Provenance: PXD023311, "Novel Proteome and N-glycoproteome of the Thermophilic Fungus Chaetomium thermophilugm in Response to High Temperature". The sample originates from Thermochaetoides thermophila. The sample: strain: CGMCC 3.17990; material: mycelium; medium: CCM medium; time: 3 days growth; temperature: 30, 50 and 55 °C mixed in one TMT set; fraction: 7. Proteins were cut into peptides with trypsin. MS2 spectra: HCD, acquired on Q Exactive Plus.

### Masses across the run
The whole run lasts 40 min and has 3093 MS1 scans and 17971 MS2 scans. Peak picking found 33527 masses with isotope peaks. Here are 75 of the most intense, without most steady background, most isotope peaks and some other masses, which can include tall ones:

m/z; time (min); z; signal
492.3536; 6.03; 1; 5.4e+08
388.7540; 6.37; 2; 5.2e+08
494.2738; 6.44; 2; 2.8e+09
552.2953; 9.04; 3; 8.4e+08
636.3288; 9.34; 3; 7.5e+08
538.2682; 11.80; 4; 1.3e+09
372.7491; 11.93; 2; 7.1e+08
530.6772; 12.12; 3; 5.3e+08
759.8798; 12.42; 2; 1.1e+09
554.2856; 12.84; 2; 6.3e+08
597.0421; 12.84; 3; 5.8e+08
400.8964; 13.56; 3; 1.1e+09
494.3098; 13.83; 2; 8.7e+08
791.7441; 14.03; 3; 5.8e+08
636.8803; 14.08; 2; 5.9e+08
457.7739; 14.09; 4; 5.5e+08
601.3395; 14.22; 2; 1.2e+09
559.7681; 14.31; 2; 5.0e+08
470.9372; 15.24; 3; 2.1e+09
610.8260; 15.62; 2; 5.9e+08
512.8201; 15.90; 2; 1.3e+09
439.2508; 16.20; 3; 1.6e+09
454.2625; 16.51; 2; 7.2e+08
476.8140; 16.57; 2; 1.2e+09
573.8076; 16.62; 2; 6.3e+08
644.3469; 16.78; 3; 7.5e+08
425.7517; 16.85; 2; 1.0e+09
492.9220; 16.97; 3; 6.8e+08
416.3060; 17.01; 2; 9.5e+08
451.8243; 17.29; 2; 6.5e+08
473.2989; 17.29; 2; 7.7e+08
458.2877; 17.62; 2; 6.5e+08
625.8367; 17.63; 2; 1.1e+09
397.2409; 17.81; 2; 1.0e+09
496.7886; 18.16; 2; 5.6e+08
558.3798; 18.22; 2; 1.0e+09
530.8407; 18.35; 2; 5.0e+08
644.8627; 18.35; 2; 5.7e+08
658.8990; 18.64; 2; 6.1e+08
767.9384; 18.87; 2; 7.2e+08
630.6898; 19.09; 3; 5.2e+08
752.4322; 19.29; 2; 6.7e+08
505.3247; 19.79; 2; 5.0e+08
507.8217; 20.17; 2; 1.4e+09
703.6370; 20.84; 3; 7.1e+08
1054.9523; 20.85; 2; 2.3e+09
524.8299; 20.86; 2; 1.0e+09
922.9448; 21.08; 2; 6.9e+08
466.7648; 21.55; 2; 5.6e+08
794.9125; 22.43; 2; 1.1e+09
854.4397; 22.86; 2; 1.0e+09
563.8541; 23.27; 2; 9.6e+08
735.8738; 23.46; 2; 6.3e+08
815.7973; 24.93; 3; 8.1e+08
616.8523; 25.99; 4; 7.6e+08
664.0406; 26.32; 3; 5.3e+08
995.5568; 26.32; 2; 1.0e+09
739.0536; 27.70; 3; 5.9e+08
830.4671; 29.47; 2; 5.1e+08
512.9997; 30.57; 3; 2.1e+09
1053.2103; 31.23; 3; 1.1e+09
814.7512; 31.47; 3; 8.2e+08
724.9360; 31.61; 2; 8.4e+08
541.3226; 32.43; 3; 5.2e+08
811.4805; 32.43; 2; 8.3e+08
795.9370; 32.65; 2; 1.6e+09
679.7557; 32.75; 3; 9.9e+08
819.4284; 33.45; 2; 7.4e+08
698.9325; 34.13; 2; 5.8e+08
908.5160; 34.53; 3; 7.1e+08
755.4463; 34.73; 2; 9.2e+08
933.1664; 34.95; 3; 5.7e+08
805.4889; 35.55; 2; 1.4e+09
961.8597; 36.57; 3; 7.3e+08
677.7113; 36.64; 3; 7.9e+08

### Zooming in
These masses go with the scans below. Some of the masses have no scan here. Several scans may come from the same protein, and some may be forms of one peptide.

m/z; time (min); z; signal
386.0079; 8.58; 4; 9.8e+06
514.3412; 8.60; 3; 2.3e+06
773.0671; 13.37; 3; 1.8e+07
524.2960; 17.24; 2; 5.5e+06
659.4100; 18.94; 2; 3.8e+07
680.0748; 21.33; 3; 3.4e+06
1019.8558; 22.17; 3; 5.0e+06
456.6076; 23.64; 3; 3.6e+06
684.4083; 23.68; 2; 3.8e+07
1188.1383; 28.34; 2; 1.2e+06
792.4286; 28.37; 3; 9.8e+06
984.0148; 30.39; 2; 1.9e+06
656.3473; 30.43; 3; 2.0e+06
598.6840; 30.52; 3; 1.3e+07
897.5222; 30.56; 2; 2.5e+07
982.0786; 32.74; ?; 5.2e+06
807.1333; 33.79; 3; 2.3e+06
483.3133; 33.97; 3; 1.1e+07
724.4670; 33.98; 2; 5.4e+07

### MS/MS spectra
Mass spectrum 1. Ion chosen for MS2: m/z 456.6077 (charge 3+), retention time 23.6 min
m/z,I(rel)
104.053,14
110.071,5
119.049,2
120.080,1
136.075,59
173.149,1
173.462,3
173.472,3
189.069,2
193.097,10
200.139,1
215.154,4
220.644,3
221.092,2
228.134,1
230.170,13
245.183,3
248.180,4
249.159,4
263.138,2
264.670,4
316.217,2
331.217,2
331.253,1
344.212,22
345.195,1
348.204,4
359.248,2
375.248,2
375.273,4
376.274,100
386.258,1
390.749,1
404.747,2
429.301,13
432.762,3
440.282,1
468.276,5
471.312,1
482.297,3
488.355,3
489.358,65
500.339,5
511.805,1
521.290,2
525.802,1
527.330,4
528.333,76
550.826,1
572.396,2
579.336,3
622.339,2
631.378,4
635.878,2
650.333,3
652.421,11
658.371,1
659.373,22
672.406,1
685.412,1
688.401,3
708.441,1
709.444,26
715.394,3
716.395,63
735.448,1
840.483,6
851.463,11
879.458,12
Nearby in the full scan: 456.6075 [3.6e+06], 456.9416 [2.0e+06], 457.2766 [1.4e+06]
Fragment ions: 376.27 (y1+ +K(+229.16)), 489.36 (y2+ +I), 245.18 (y2++), 652.42 (y3+ +Y), 709.44 (y4+ +G), 840.48 (y5+ +M), 344.21 (b1+ +(+229.16)-N), 528.33 (b3+ +IA), 659.37 (b4+ +M), 716.40 (b5+ +G), 879.46 (b6+ +Y), 359.25 (y1-NH3+), 316.22 (a1+), 429.30 (a2+), 500.34 (a3+), 631.38 (a4+), 688.40 (a5+), 851.46 (a6+), 189.07 (internal MG), 193.10 (internal GY-CO), 221.09 (internal GY), 104.05 (immonium M), 136.08 (immonium Y), 230.17 (intact tag)
Ranking: {"(+229.16)-NIAMGYIK(+229.16)": 0.99}

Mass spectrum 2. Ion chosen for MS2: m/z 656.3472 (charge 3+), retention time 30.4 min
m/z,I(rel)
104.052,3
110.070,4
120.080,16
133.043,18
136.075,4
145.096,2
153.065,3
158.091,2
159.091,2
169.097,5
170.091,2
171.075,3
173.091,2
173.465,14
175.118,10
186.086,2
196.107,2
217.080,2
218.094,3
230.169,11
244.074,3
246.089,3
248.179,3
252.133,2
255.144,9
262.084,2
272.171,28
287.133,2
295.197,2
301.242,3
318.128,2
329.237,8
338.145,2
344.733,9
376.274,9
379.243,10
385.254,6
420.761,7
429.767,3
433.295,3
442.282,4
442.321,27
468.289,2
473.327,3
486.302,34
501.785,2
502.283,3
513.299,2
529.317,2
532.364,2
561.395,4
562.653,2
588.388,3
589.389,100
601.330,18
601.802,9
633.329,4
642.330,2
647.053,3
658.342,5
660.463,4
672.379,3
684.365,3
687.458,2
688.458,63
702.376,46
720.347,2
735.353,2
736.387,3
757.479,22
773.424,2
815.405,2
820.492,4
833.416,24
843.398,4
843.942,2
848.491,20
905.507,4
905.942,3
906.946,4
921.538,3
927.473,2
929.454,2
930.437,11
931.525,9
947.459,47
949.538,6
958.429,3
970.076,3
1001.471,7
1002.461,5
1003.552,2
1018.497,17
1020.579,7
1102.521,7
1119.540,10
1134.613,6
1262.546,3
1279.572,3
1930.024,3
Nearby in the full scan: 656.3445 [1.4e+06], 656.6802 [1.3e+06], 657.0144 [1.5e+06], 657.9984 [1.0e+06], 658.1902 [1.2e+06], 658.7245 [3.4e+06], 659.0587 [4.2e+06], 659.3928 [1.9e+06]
Fragment ions: 175.12 (y1+ +R), 272.17 (y2+ +P), 385.25 (y3+ +I), 486.30 (y4+ +T), 601.33 (y5+ +D), 702.38 (y6+ +T), 833.42 (y7+ +M), 947.46 (y8+ +N), 1018.50 (y9+ +A), 1119.54 (y10+ +T), 1279.57 (y11+ +C(+57.02)), 329.24 (b1+ +(+229.16)-V), 442.32 (b2+ +L), 589.39 (b3+ +F), 688.46 (b4+ +V), 848.49 (b5+ +C(+57.02)), 949.54 (b6+ +T), 1020.58 (b7+ +A), 1134.61 (b8+ +N), 158.09 (y1-NH3+), 255.14 (y2-NH3+), 468.29 (y4-H2O+), 684.37 (y6-H2O+), 815.41 (y7-H2O+), 929.45 (y8-H2O+), 930.44 (y8-NH3+), 1001.47 (y9-NH3+), 1102.52 (y10-NH3+), 1262.55 (y11-NH3+), 931.53 (b6-H2O+), 301.24 (a1+), 561.40 (a3+), 660.46 (a4+), 820.49 (a5+), 921.54 (a6+), 145.10 (internal TA-CO), 173.09 (internal TA), 186.09 (internal AN), 217.08 (internal TD), 218.09 (internal NM-CO), 244.07 (internal C(+57.02)T-H2O), 246.09 (internal NM), 262.08 (internal C(+57.02)T), 287.13 (internal TAN), 318.13 (internal TDT), 104.05 (immonium M), 120.08 (immonium F), 133.04 (immonium C(cam)), 230.17 (intact tag)
Ranking: {"(+229.16)-VLFVC(+57.02)TANMTDTIPR": 0.99}

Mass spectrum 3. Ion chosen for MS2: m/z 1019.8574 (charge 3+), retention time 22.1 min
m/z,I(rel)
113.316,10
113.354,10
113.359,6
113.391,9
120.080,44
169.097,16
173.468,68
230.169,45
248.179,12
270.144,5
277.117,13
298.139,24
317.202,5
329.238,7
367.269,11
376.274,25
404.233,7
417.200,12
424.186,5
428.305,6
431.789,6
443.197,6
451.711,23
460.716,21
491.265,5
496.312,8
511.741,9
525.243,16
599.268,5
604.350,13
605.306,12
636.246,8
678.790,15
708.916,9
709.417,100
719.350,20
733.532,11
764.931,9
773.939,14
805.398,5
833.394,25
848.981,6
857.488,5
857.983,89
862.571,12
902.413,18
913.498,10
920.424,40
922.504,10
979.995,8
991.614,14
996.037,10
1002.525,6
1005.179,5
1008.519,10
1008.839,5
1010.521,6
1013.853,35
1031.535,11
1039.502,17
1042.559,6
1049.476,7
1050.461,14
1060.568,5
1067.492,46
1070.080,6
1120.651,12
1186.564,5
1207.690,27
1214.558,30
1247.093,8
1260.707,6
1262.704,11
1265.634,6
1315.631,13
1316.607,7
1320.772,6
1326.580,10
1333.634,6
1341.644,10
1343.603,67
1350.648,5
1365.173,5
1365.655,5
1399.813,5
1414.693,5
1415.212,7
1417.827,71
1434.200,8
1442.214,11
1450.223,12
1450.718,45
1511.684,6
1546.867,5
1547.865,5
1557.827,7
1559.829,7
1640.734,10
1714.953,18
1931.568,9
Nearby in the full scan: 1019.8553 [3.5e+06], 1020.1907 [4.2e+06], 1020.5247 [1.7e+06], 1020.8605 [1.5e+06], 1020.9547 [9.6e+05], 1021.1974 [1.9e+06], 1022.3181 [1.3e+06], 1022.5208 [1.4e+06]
Fragment ions: 376.27 (y1+ +K(+229.16)), 733.53 (y2+ +K(+229.16)), 367.27 (y2++), 862.57 (y3+ +E), 431.79 (y3++), 991.61 (y4+ +E), 496.31 (y4++), 1120.65 (y5+ +E), 1207.69 (y6+ +S), 604.35 (y6++), 1320.77 (y7+ +L), 1417.83 (y8+ +P), 709.42 (y8++), 1546.87 (y9+ +E), 773.94 (y9++), 1714.95 (y11+ +PA), 857.98 (y11++), 922.50 (y12++ +E), 996.04 (y13++ +F), 317.20 (b1+ +(+229.16)-S), 404.23 (b2+ +S), 491.27 (b3+ +S), 605.31 (b4+ +N), 719.35 (b5+ +N), 833.39 (b6+ +N), 920.42 (b7+ +S), 1067.49 (b8+ +F), 1214.56 (b9+ +F), 1343.60 (b10+ +E), 1511.68 (b12+ +PA), 1640.73 (b13+ +E), 1341.64 (b20++), 1399.81 (y8-H2O+), 764.93 (y9-H2O++), 848.98 (y11-H2O++), 913.50 (y12-H2O++), 1060.57 (y14-H2O++), 902.41 (b7-H2O+), 1049.48 (b8-H2O+), 1050.46 (b8-NH3+), 1326.58 (b10-NH3+), 805.40 (a6+), 1039.50 (a8+), 1186.56 (a9+), 1013.85 (precursor-H2O+++), 169.10 (internal PA), 277.12 (internal FE), 298.14 (internal EPA), 424.19 (internal FFE), 120.08 (immonium F), 230.17 (intact tag), 1547.87 (y9+ iso1)
Ranking: {"(+229.16)-SSSNNNSFFEPAEPLSEEEK(+229.16)K(+229.16)": 0.99}

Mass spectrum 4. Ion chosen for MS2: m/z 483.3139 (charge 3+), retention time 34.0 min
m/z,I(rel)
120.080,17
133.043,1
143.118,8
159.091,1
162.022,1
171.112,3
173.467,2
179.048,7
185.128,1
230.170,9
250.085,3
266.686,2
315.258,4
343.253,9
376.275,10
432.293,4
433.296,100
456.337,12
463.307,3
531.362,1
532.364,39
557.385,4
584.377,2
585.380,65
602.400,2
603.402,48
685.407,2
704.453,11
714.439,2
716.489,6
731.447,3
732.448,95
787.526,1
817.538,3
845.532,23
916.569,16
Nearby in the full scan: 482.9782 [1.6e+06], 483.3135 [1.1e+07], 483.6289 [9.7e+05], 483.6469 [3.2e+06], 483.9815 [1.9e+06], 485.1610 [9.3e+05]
Fragment ions: 376.28 (y1+ +K(+229.16)), 433.30 (y2+ +G), 532.36 (y3+ +V), 266.69 (y3++), 603.40 (y4+ +A), 716.49 (y5+ +I), 343.25 (b1+ +(+229.16)-I), 456.34 (b2+ +L), 585.38 (b3+ +E), 732.45 (b4+ +F), 845.53 (b5+ +I), 916.57 (b6+ +A), 714.44 (b4-H2O+), 315.26 (a1+), 557.39 (a3+), 704.45 (a4+), 817.54 (a5+), 143.12 (internal AV-CO), 171.11 (internal AV), 185.13 (internal IA), 120.08 (immonium F), 230.17 (intact tag)
Ranking: {"(+229.16)-ILEFIAVGK(+229.16)": 0.99}

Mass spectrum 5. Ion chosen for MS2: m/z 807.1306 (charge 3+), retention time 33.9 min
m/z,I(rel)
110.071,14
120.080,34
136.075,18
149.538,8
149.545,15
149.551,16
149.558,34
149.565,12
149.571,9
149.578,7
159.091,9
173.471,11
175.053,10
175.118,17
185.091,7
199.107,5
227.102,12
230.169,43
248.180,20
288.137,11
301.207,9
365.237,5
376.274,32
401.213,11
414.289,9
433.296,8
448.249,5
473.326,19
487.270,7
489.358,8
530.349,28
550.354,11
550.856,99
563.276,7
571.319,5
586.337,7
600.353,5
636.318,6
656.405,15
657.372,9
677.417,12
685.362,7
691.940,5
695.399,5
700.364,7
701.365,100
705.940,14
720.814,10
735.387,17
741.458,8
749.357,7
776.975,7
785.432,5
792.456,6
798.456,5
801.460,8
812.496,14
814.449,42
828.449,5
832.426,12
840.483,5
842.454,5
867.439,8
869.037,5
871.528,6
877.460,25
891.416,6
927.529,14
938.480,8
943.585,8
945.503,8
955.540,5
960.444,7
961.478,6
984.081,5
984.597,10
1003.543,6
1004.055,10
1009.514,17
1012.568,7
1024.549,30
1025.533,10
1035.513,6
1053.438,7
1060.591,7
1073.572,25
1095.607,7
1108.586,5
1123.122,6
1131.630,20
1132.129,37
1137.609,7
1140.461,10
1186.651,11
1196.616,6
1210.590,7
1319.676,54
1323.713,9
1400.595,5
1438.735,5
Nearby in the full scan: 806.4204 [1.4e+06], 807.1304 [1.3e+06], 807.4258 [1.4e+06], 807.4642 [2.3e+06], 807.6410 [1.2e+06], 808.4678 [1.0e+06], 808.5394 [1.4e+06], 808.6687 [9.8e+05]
Fragment ions: 175.12 (y1+ +R), 867.44 (y7+), 938.48 (y8+ +A), 1009.51 (y9+ +A), 1108.59 (y10+ +V), 1319.68 (y12+ +PN), 1003.54 (y16++), 301.21 (b1+ +(+229.16)-A), 414.29 (b2+ +I), 550.86 (b6++), 656.41 (b8++ +PN), 705.94 (b9++ +V), 741.46 (b10++ +A), 776.98 (b11++ +A), 812.50 (b12++ +A), 869.04 (b13++ +I), 984.08 (b15++ +TE), 801.46 (precursor-NH3+++), 120.08 (immonium F), 230.17 (intact tag)
Ranking: {"(+229.16)-AITIK(+229.16)DPNVAAAITEMFR": 0.99}

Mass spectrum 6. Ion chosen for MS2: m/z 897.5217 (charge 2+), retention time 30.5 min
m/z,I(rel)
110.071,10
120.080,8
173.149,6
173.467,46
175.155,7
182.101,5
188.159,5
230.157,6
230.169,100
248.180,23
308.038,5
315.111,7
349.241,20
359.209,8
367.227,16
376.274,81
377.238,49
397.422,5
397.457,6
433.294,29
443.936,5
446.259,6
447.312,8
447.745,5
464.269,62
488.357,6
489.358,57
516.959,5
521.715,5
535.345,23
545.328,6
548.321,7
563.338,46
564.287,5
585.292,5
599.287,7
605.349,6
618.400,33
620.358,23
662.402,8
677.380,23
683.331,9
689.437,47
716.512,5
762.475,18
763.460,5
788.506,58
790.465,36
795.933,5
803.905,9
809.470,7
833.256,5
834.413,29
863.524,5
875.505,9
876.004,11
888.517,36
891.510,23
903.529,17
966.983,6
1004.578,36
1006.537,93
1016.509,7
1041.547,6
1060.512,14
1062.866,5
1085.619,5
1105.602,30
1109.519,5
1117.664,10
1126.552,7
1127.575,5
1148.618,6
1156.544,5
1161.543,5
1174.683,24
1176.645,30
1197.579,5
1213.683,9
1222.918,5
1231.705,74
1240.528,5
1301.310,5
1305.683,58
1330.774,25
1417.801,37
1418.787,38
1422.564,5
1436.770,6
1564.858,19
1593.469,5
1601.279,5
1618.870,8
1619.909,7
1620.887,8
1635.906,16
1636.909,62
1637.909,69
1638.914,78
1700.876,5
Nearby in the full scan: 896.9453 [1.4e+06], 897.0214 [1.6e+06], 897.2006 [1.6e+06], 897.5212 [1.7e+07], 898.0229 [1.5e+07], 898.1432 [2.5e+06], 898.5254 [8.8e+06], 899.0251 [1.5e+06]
Fragment ions: 376.27 (y1+ +K(+229.16)), 489.36 (y2+ +I), 618.40 (y3+ +E), 689.44 (y4+ +A), 788.51 (y5+ +V), 903.53 (y6+ +D), 1004.58 (y7+ +T), 1117.66 (y8+ +L), 1174.68 (y9+ +G), 1231.71 (y10+ +G), 1330.77 (y11+ +V), 1417.80 (y12+ +S), 377.24 (b1+ +(+229.16)-F), 464.27 (b2+ +S), 563.34 (b3+ +V), 620.36 (b4+ +G), 677.38 (b5+ +G), 790.47 (b6+ +L), 891.51 (b7+ +T), 1006.54 (b8+ +D), 1105.60 (b9+ +V), 1176.65 (b10+ +A), 1305.68 (b11+ +E), 446.26 (b2-H2O+), 545.33 (b3-H2O+), 349.24 (a1+), 535.35 (a3+), 888.52 (precursor-H2O++), 120.08 (immonium F), 230.17 (intact tag)
Ranking: {"(+229.16)-FSVGGLTDVAEIK(+229.16)": 0.99}

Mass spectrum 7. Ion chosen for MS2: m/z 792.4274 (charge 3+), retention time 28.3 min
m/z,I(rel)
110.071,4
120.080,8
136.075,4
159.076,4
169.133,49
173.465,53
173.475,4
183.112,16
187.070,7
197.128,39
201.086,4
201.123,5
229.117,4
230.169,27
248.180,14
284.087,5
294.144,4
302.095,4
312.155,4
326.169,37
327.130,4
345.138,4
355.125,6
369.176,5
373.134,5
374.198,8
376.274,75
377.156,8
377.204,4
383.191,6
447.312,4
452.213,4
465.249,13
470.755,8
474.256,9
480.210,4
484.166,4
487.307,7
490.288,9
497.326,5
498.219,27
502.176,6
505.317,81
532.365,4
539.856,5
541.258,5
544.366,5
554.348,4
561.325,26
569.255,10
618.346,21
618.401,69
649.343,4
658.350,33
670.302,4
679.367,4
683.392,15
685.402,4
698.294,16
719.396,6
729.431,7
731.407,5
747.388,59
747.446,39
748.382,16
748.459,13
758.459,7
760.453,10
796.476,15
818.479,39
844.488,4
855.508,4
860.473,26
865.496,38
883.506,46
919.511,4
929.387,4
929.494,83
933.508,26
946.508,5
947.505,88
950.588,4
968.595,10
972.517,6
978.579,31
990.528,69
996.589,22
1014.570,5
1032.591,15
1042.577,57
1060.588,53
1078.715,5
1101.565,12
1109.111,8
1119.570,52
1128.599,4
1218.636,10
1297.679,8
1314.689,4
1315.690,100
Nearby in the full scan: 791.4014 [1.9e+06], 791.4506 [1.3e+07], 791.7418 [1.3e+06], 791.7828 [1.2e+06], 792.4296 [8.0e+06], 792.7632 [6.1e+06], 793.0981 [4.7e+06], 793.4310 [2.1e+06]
Fragment ions: 376.27 (y1+ +K(+229.16)), 505.32 (y2+ +E), 618.40 (y3+ +L), 747.45 (y4+ +E), 818.48 (y5+ +A), 933.51 (y6+ +D), 990.53 (y7+ +G), 1119.57 (y8+ +E), 1218.64 (y9+ +V), 1315.69 (y10+ +P), 658.35 (y10++), 377.20 (b1+ +(+229.16)-M(+15.99)), 490.29 (b2+ +L), 561.33 (b3+ +A), 618.35 (b4+ +G), 747.39 (b5+ +E), 860.47 (b6+ +L), 947.51 (b7+ +S), 1060.59 (b8+ +I), 487.31 (y2-H2O+), 729.43 (y4-H2O+), 972.52 (y7-H2O+), 1101.57 (y8-H2O+), 1297.68 (y10-H2O+), 649.34 (y10-H2O++), 497.33 (b3-CH4SO+), 554.35 (b4-CH4SO+), 683.39 (b5-CH4SO+), 796.48 (b6-CH4SO+), 883.51 (b7-CH4SO+), 929.49 (b7-H2O+), 996.59 (b8-CH4SO+), 1042.58 (b8-H2O+), 719.40 (a5+), 919.51 (a7+), 1032.59 (a8+), 159.08 (internal GE-CO), 169.13 (internal PV-CO), 183.11 (internal LS-H2O), 187.07 (internal GE), 197.13 (internal PV), 201.09 (internal AE), 201.12 (internal LS), 229.12 (internal VE), 284.09 (internal EGD-H2O), 302.10 (internal EGD), 326.17 (internal PVE), 373.13 (internal EGDA), 383.19 (internal PVEG), 498.22 (internal PVEGD), 569.26 (internal PVEGDA), 230.17 (intact tag)
Ranking: {"(+229.16)-M(+15.99)LAGELSIPVEGDAELEK(+229.16)": 0.99}

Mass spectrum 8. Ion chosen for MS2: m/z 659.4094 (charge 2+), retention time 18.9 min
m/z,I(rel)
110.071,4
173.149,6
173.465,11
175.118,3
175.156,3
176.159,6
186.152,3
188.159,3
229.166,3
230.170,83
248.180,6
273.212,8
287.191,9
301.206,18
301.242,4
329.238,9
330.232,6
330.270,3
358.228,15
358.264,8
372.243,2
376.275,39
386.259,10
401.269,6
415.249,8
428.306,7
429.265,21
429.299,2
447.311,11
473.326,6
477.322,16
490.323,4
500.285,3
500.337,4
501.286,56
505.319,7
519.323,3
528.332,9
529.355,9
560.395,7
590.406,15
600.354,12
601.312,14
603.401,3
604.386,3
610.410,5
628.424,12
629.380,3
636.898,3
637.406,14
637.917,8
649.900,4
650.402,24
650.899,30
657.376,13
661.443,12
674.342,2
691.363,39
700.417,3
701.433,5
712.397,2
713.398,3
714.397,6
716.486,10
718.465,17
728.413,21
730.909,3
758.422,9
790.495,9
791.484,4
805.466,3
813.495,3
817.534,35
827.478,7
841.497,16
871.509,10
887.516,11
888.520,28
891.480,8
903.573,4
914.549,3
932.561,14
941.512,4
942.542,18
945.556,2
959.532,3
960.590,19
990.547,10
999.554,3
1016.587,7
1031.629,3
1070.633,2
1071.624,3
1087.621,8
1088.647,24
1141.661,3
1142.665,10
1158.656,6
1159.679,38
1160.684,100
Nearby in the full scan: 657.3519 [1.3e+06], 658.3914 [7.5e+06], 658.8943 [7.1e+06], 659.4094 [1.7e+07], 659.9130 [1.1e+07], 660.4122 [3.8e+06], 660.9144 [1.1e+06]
Fragment ions: 376.28 (y1+ +K(+229.16)), 477.32 (y2+ +T), 590.41 (y3+ +L), 718.47 (y4+ +Q), 817.53 (y5+ +V), 932.56 (y6+ +D), 1031.63 (y7+ +V), 287.19 (b1+ +(+229.16)-G), 386.26 (b2+ +V), 501.29 (b3+ +D), 600.35 (b4+ +V), 728.41 (b5+ +Q), 841.50 (b6+ +L), 942.54 (b7+ +T), 701.43 (y4-NH3+), 914.55 (y6-H2O+), 358.26 (a2+), 700.42 (a5+), 650.40 (precursor-H2O++), 650.90 (precursor-NH3++), 230.17 (intact tag)
Ranking: {"(+229.16)-GVDVQLTK(+229.16)": 0.99}
Probable co-eluting peptide: (+229.16)-AANDLLNK(+229.16)/2 at m/z 658.90, with 372.24 (b2+), 601.31 (b4+), 603.40 (y3+), 714.40 (b5+), 716.49 (y4+), 827.48 (b6+), 945.56 (y6+), 1016.59 (y7+)

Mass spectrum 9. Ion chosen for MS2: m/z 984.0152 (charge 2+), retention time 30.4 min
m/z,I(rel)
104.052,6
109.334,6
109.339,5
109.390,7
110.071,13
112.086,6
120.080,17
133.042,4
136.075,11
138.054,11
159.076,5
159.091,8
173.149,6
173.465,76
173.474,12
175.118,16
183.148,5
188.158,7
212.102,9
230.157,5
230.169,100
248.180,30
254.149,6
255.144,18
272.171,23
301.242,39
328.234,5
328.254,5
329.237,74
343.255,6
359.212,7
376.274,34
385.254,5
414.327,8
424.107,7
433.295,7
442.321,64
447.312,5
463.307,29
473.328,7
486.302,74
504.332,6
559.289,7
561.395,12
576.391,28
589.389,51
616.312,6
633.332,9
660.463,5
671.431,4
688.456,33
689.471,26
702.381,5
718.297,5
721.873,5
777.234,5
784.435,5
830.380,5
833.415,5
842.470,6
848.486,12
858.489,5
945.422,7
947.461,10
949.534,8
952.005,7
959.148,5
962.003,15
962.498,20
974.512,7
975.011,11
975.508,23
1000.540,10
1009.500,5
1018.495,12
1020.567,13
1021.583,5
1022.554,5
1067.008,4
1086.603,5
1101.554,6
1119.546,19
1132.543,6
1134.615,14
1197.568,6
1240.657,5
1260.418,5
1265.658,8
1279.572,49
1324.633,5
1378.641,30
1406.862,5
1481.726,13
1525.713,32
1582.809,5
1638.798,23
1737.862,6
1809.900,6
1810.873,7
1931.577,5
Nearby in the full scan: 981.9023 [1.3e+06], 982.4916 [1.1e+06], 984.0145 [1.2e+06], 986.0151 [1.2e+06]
The same neutral mass as scan 2, at another charge and at about the same time. Recurring here: scan 2's y3+, y4+, y6+, y7+, y8+, y9+, y10+ and y11+.
Fragment ions: 175.12 (y1+ +R), 272.17 (y2+ +P), 385.25 (y3+ +I), 486.30 (y4+ +T), 702.38 (y6+ +TD), 833.42 (y7+ +M), 947.46 (y8+ +N), 1018.50 (y9+ +A), 1119.55 (y10+ +T), 1279.57 (y11+ +C(+57.02)), 1378.64 (y12+ +V), 1525.71 (y13+ +F), 1638.80 (y14+ +L), 329.24 (b1+ +(+229.16)-V), 442.32 (b2+ +L), 589.39 (b3+ +F), 688.46 (b4+ +V), 848.49 (b5+ +C(+57.02)), 949.53 (b6+ +T), 1020.57 (b7+ +A), 1134.62 (b8+ +N), 1265.66 (b9+ +M), 1481.73 (b11+ +TD), 255.14 (y2-NH3+), 301.24 (a1+), 414.33 (a2+), 561.40 (a3+), 660.46 (a4+), 975.01 (precursor-H2O++), 975.51 (precursor-NH3++), 104.05 (immonium M), 112.09 (immonium R-NH3), 120.08 (immonium F), 133.04 (immonium C(cam)), 230.17 (intact tag)
Ranking: {"(+229.16)-VLFVC(+57.02)TANMTDTIPR": 0.99}

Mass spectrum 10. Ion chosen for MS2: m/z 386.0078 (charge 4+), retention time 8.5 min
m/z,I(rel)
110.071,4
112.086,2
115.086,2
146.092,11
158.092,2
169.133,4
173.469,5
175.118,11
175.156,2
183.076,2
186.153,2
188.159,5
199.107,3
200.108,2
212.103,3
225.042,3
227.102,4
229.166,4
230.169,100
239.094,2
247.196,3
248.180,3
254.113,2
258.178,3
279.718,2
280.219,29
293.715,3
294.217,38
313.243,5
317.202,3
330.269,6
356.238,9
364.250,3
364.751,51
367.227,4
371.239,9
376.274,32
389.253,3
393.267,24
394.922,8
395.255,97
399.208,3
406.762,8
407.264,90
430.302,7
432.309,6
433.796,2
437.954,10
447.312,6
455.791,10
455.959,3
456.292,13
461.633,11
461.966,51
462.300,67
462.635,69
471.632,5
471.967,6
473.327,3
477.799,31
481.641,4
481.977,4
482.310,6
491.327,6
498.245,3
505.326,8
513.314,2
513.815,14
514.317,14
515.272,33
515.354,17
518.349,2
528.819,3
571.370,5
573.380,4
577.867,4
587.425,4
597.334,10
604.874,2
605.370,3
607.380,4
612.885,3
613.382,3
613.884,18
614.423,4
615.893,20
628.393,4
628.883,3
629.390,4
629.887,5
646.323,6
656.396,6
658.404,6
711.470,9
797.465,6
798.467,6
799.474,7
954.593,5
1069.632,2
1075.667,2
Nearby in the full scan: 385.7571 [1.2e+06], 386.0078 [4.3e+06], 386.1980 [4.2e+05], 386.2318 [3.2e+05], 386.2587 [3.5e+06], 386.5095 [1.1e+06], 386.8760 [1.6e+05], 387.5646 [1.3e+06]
Fragment ions: 376.27 (y1+ +K(+229.16)), 364.75 (y4++ +PVR), 954.59 (y6+ +PE), 477.80 (y6++), 587.43 (b1+ +(+229.16)-K(+229.16)), 294.22 (b1++), 407.26 (b3++ +PE), 455.79 (b4++ +P), 505.33 (b5++ +V), 389.25 (b6+++ +R), 515.35 (y2-NH3+), 258.18 (y2-NH3++), 614.42 (y3-NH3+), 711.47 (y4-NH3+), 356.24 (y4-NH3++), 112.09 (immonium R-NH3), 230.17 (intact tag)
Ranking: {"(+229.16)-K(+229.16)PEPVRK(+229.16)": 0.95}

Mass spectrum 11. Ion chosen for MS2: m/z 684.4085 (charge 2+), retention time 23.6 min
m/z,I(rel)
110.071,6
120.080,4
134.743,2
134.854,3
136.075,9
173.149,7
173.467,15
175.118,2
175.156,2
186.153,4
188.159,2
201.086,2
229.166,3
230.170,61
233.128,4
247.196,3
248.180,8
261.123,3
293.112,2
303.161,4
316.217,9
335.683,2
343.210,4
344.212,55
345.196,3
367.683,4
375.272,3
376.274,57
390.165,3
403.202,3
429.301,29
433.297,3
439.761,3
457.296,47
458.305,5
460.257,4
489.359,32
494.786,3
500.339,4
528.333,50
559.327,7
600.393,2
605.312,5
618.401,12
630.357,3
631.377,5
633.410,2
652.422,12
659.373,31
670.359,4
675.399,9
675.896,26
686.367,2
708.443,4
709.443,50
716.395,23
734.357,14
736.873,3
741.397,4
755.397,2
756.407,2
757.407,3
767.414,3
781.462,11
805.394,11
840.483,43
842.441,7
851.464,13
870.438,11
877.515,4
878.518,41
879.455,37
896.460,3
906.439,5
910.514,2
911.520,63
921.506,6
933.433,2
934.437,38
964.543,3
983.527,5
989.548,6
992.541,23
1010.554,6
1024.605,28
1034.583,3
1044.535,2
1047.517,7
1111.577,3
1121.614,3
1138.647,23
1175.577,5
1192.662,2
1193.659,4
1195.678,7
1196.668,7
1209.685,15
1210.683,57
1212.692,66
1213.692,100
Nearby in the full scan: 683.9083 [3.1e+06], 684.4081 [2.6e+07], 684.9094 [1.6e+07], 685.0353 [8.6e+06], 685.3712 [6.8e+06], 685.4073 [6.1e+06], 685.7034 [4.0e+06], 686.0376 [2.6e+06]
The same neutral mass as scan 1, at another charge and at about the same time. Shared peaks include that scan's b4+, b5+, b6+, y1+, y2+, y3+, y4+ and y5+.
Fragment ions: 376.27 (y1+ +K(+229.16)), 489.36 (y2+ +I), 652.42 (y3+ +Y), 709.44 (y4+ +G), 840.48 (y5+ +M), 911.52 (y6+ +A), 1024.61 (y7+ +I), 344.21 (b1+ +(+229.16)-N), 457.30 (b2+ +I), 528.33 (b3+ +A), 659.37 (b4+ +M), 716.40 (b5+ +G), 879.46 (b6+ +Y), 992.54 (b7+ +I), 316.22 (a1+), 429.30 (a2+), 500.34 (a3+), 631.38 (a4+), 851.46 (a6+), 964.54 (a7+), 675.40 (precursor-H2O++), 675.90 (precursor-NH3++), 136.08 (immonium Y), 230.17 (intact tag)
Ranking: {"(+229.16)-NIAMGYIK(+229.16)": 0.99}
Probable co-eluting peptide: (+229.16)-EVM(+15.99)EAEIQPYELK(+229.16)/3 at m/z 685.03, with 605.31 (b3+), 618.40 (y3+), 734.36 (b4+), 781.46 (y4+), 805.39 (b5+), 878.52 (y5+), 934.44 (b6+), 1047.52 (b7+), 1175.58 (b8+)

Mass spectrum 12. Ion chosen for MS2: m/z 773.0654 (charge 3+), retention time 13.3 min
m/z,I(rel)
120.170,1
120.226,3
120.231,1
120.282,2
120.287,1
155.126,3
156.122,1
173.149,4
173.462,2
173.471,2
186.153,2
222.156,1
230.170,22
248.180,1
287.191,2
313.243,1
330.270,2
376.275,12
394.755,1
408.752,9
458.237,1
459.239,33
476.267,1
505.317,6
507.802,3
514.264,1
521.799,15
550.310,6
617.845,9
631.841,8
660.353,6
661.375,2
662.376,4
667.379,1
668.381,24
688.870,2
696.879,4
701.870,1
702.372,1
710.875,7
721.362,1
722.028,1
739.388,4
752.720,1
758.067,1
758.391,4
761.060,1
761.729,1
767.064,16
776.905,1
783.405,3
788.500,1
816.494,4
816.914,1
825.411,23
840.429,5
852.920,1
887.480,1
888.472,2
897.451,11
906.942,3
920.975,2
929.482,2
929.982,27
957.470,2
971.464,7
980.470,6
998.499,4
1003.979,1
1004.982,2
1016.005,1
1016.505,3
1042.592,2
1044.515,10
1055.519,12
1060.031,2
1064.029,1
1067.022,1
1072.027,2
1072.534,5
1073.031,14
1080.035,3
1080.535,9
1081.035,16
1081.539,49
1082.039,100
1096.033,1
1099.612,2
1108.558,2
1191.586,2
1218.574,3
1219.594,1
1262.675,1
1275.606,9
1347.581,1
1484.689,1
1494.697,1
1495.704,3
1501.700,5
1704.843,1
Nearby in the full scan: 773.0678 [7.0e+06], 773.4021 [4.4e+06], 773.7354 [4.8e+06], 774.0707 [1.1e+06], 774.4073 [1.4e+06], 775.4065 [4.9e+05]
Fragment ions: 376.28 (y1+ +K(+229.16)), 505.32 (y2+ +E), 668.38 (y3+ +Y), 783.41 (y4+ +D), 840.43 (y5+ +G), 897.45 (y6+ +G), 998.50 (y7+ +T), 1055.52 (y8+ +G), 1218.57 (y9+ +Y), 1275.61 (y10+ +G), 1501.70 (y12+ +PE), 929.98 (y13++ +K(+229.16)), 1016.01 (y15++ +GD), 287.19 (b1+ +(+229.16)-G), 459.24 (b3+ +GD), 816.49 (b4+ +K(+229.16)), 408.75 (b4++), 1042.59 (b6+ +PE), 521.80 (b6++), 1099.61 (b7+ +G), 550.31 (b7++), 1262.68 (b8+ +Y), 631.84 (b8++), 660.35 (b9++ +G), 710.88 (b10++ +T), 739.39 (b11++ +G), 825.41 (b13++ +GD), 906.94 (b14++ +Y), 971.46 (b15++ +E), 920.98 (y13-H2O++), 701.87 (b10-H2O++), 788.50 (a4+), 767.06 (precursor-H2O+++), 230.17 (intact tag), 702.37 (b10-H2O++ iso1), 1016.51 (y15++ iso1)
Ranking: {"(+229.16)-GGDK(+229.16)PEGYGTGGDYEK(+229.16)": 0.99}

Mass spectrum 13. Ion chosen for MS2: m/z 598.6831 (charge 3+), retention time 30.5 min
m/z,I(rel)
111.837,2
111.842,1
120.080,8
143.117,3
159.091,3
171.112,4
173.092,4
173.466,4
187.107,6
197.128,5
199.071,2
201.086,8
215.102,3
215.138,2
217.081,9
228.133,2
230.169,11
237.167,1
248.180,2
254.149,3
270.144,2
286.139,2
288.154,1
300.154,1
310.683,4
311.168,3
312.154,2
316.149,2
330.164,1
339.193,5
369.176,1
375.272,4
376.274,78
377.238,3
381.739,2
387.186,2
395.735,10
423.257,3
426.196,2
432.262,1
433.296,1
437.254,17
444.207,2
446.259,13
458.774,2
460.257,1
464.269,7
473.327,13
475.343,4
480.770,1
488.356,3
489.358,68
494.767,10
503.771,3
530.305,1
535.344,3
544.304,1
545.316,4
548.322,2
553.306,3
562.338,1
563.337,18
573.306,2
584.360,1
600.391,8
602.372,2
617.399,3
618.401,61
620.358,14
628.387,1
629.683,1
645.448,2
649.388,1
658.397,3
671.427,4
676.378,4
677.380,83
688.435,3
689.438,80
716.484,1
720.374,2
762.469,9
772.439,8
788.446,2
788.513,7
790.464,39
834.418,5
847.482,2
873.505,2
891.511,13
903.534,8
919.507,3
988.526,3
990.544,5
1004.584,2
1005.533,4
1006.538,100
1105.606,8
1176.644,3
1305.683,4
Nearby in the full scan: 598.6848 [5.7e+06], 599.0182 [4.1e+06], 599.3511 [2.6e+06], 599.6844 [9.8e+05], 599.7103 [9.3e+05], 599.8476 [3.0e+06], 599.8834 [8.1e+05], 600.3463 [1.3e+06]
Same neutral mass as scan 6, at another charge and at about the same time. The peaks in common include scan 6's b11+, y1+, y2+, y3+, y4+, y5+, y6+ and y7+.
Fragment ions: 376.27 (y1+ +K(+229.16)), 489.36 (y2+ +I), 618.40 (y3+ +E), 689.44 (y4+ +A), 788.51 (y5+ +V), 903.53 (y6+ +D), 1004.58 (y7+ +T), 377.24 (b1+ +(+229.16)-F), 464.27 (b2+ +S), 563.34 (b3+ +V), 620.36 (b4+ +G), 677.38 (b5+ +G), 790.46 (b6+ +L), 891.51 (b7+ +T), 1006.54 (b8+ +D), 1105.61 (b9+ +V), 1176.64 (b10+ +A), 1305.68 (b11+ +E), 600.39 (y3-H2O+), 671.43 (y4-H2O+), 446.26 (b2-H2O+), 873.51 (b7-H2O+), 988.53 (b8-H2O+), 535.34 (a3+), 649.39 (a5+), 762.47 (a6+), 143.12 (internal GL-CO), 171.11 (internal GL), 173.09 (internal AE-CO), 187.11 (internal SV), 197.13 (internal LT-H2O), 199.07 (internal TD-H2O), 201.09 (internal AE), 215.10 (internal DV), 215.14 (internal LT), 217.08 (internal TD), 228.13 (internal GGL), 286.14 (internal DVA), 300.15 (internal VAE), 312.15 (internal LTD-H2O), 316.15 (internal TDV), 330.16 (internal LTD), 387.19 (internal GLTD), 120.08 (immonium F), 230.17 (intact tag)
Ranking: {"(+229.16)-FSVGGLTDVAEIK(+229.16)": 0.99}

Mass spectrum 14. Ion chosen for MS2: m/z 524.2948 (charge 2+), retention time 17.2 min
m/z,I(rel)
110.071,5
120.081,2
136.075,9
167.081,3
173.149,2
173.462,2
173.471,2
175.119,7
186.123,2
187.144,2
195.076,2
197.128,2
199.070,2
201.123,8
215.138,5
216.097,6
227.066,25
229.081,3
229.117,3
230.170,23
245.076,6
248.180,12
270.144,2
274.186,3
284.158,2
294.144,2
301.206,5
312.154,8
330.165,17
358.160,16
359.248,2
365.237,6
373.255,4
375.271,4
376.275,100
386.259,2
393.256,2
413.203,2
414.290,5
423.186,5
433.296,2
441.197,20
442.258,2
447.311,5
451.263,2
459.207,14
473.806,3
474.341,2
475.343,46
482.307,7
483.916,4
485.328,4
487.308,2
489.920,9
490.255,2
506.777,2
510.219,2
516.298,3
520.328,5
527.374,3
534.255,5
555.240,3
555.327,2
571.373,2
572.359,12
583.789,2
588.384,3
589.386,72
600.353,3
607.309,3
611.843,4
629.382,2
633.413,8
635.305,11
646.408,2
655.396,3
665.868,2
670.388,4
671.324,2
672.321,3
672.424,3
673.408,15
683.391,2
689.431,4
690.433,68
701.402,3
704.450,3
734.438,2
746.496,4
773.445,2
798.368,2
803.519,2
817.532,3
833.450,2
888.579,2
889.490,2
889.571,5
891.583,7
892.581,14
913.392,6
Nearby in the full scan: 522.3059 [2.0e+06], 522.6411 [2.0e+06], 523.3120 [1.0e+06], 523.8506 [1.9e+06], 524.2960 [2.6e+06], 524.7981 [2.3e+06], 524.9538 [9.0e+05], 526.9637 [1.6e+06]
Fragment ions: 376.28 (y1+ +K(+229.16)), 475.34 (y2+ +V), 589.39 (y3+ +N), 690.43 (y4+ +T), 803.52 (y5+ +L), 245.08 (b2+ +(+42.01)-SD), 358.16 (b3+ +L), 459.21 (b4+ +T), 672.32 (b6+ +NV), 359.25 (y1-NH3+), 571.37 (y3-H2O+), 572.36 (y3-NH3+), 672.42 (y4-H2O+), 673.41 (y4-NH3+), 393.26 (y5-H2O++), 451.26 (y6-NH3++), 227.07 (b2-H2O+), 441.20 (b4-H2O+), 555.24 (b5-H2O+), 330.17 (a3+), 187.14 (internal LT-CO), 197.13 (internal LT-H2O), 201.12 (internal DL-CO), 215.14 (internal LT), 216.10 (internal TN), 229.12 (internal DL), 230.17 (intact tag)
Ranking: {"(+42.01)-SDLTNVK(+229.16)": 0.99}

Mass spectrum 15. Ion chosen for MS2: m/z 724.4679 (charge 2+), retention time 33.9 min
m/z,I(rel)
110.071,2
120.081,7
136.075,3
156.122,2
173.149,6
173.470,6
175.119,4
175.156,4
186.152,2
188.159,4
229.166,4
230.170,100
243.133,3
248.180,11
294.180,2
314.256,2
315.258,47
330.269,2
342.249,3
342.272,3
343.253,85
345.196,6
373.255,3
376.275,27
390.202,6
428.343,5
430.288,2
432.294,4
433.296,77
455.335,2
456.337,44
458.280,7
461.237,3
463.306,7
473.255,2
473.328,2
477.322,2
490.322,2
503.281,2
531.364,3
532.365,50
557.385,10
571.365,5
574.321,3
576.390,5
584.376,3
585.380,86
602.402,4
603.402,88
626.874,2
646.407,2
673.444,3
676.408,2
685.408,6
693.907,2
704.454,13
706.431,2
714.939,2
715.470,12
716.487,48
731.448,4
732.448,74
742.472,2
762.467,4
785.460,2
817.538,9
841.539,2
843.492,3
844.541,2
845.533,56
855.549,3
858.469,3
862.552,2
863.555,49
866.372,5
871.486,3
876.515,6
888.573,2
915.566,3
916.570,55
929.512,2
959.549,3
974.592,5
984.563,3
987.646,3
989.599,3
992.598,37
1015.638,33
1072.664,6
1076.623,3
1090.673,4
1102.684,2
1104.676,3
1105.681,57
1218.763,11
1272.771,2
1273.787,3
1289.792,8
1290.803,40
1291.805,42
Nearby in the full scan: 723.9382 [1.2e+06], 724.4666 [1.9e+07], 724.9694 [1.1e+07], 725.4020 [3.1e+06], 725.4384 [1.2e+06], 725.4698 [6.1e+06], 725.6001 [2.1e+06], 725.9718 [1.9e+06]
The same neutral mass as scan 4, at another charge and at about the same time. Recurring here: that scan's b4+, b5+, b6+, y1+, y2+, y3+, y4+ and y5+.
Fragment ions: 376.28 (y1+ +K(+229.16)), 433.30 (y2+ +G), 532.37 (y3+ +V), 603.40 (y4+ +A), 716.49 (y5+ +I), 863.56 (y6+ +F), 992.60 (y7+ +E), 1105.68 (y8+ +L), 343.25 (b1+ +(+229.16)-I), 456.34 (b2+ +L), 585.38 (b3+ +E), 732.45 (b4+ +F), 845.53 (b5+ +I), 916.57 (b6+ +A), 1015.64 (b7+ +V), 1072.66 (b8+ +G), 974.59 (y7-H2O+), 315.26 (a1+), 428.34 (a2+), 557.39 (a3+), 704.45 (a4+), 817.54 (a5+), 888.57 (a6+), 987.65 (a7+), 243.13 (internal LE), 390.20 (internal LEF), 461.24 (internal EFIA), 120.08 (immonium F), 230.17 (intact tag)
Ranking: {"(+229.16)-ILEFIAVGK(+229.16)": 0.99}

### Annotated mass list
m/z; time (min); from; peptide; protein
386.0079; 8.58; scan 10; (+229.16)-K(+229.16)PEPVRK(+229.16); PIM1
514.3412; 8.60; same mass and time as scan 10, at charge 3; (+229.16)-K(+229.16)PEPVRK(+229.16); PIM1
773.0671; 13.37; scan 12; (+229.16)-GGDK(+229.16)PEGYGTGGDYEK(+229.16); Uncharacterized protein (G0SHX9)
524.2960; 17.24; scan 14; (+42.01)-SDLTNVK(+229.16); Uncharacterized protein (G0SHX9)
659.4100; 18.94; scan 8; (+229.16)-GVDVQLTK(+229.16); PIM1
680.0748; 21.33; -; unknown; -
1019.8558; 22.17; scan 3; (+229.16)-SSSNNNSFFEPAEPLSEEEK(+229.16)K(+229.16); PIM1
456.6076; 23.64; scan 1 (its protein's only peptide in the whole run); (+229.16)-NIAMGYIK(+229.16); Aminomethyltransferase (G0S0G0) (rests on one peptide)
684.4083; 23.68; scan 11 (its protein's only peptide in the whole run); (+229.16)-NIAMGYIK(+229.16); Aminomethyltransferase (G0S0G0) (rests on one peptide)
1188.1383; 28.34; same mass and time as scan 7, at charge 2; (+229.16)-M(+15.99)LAGELSIPVEGDAELEK(+229.16); Uncharacterized protein (G0SHX9)
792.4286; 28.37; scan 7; (+229.16)-M(+15.99)LAGELSIPVEGDAELEK(+229.16); Uncharacterized protein (G0SHX9)
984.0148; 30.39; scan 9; (+229.16)-VLFVC(+57.02)TANMTDTIPR; PIM1
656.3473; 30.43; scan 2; (+229.16)-VLFVC(+57.02)TANMTDTIPR; PIM1
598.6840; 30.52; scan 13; (+229.16)-FSVGGLTDVAEIK(+229.16); PIM1
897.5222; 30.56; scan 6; (+229.16)-FSVGGLTDVAEIK(+229.16); PIM1
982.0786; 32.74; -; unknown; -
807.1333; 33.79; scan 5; (+229.16)-AITIK(+229.16)DPNVAAAITEMFR; PIM1
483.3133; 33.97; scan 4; (+229.16)-ILEFIAVGK(+229.16); PIM1
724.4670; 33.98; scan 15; (+229.16)-ILEFIAVGK(+229.16); PIM1

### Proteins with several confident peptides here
- Scans 2, 3, 4, 5, 6, 8, 9, 10, 13 and 15: 7 peptides of Lon protease homolog, mitochondrial (PIM1, G0S8D7, Chaetomium thermophilum). These scans cover residues 74-94, 199-216, 331-337, 584-592, 630-642, 716-730 and 769-776 of its 1143 residues.
- Scans 7, 12 and 14: 3 peptides of Uncharacterized protein (CTHT_0073750, G0SHX9, Chaetomium thermophilum). These scans cover residues 2-8, 79-96 and 218-233 of its 266 residues.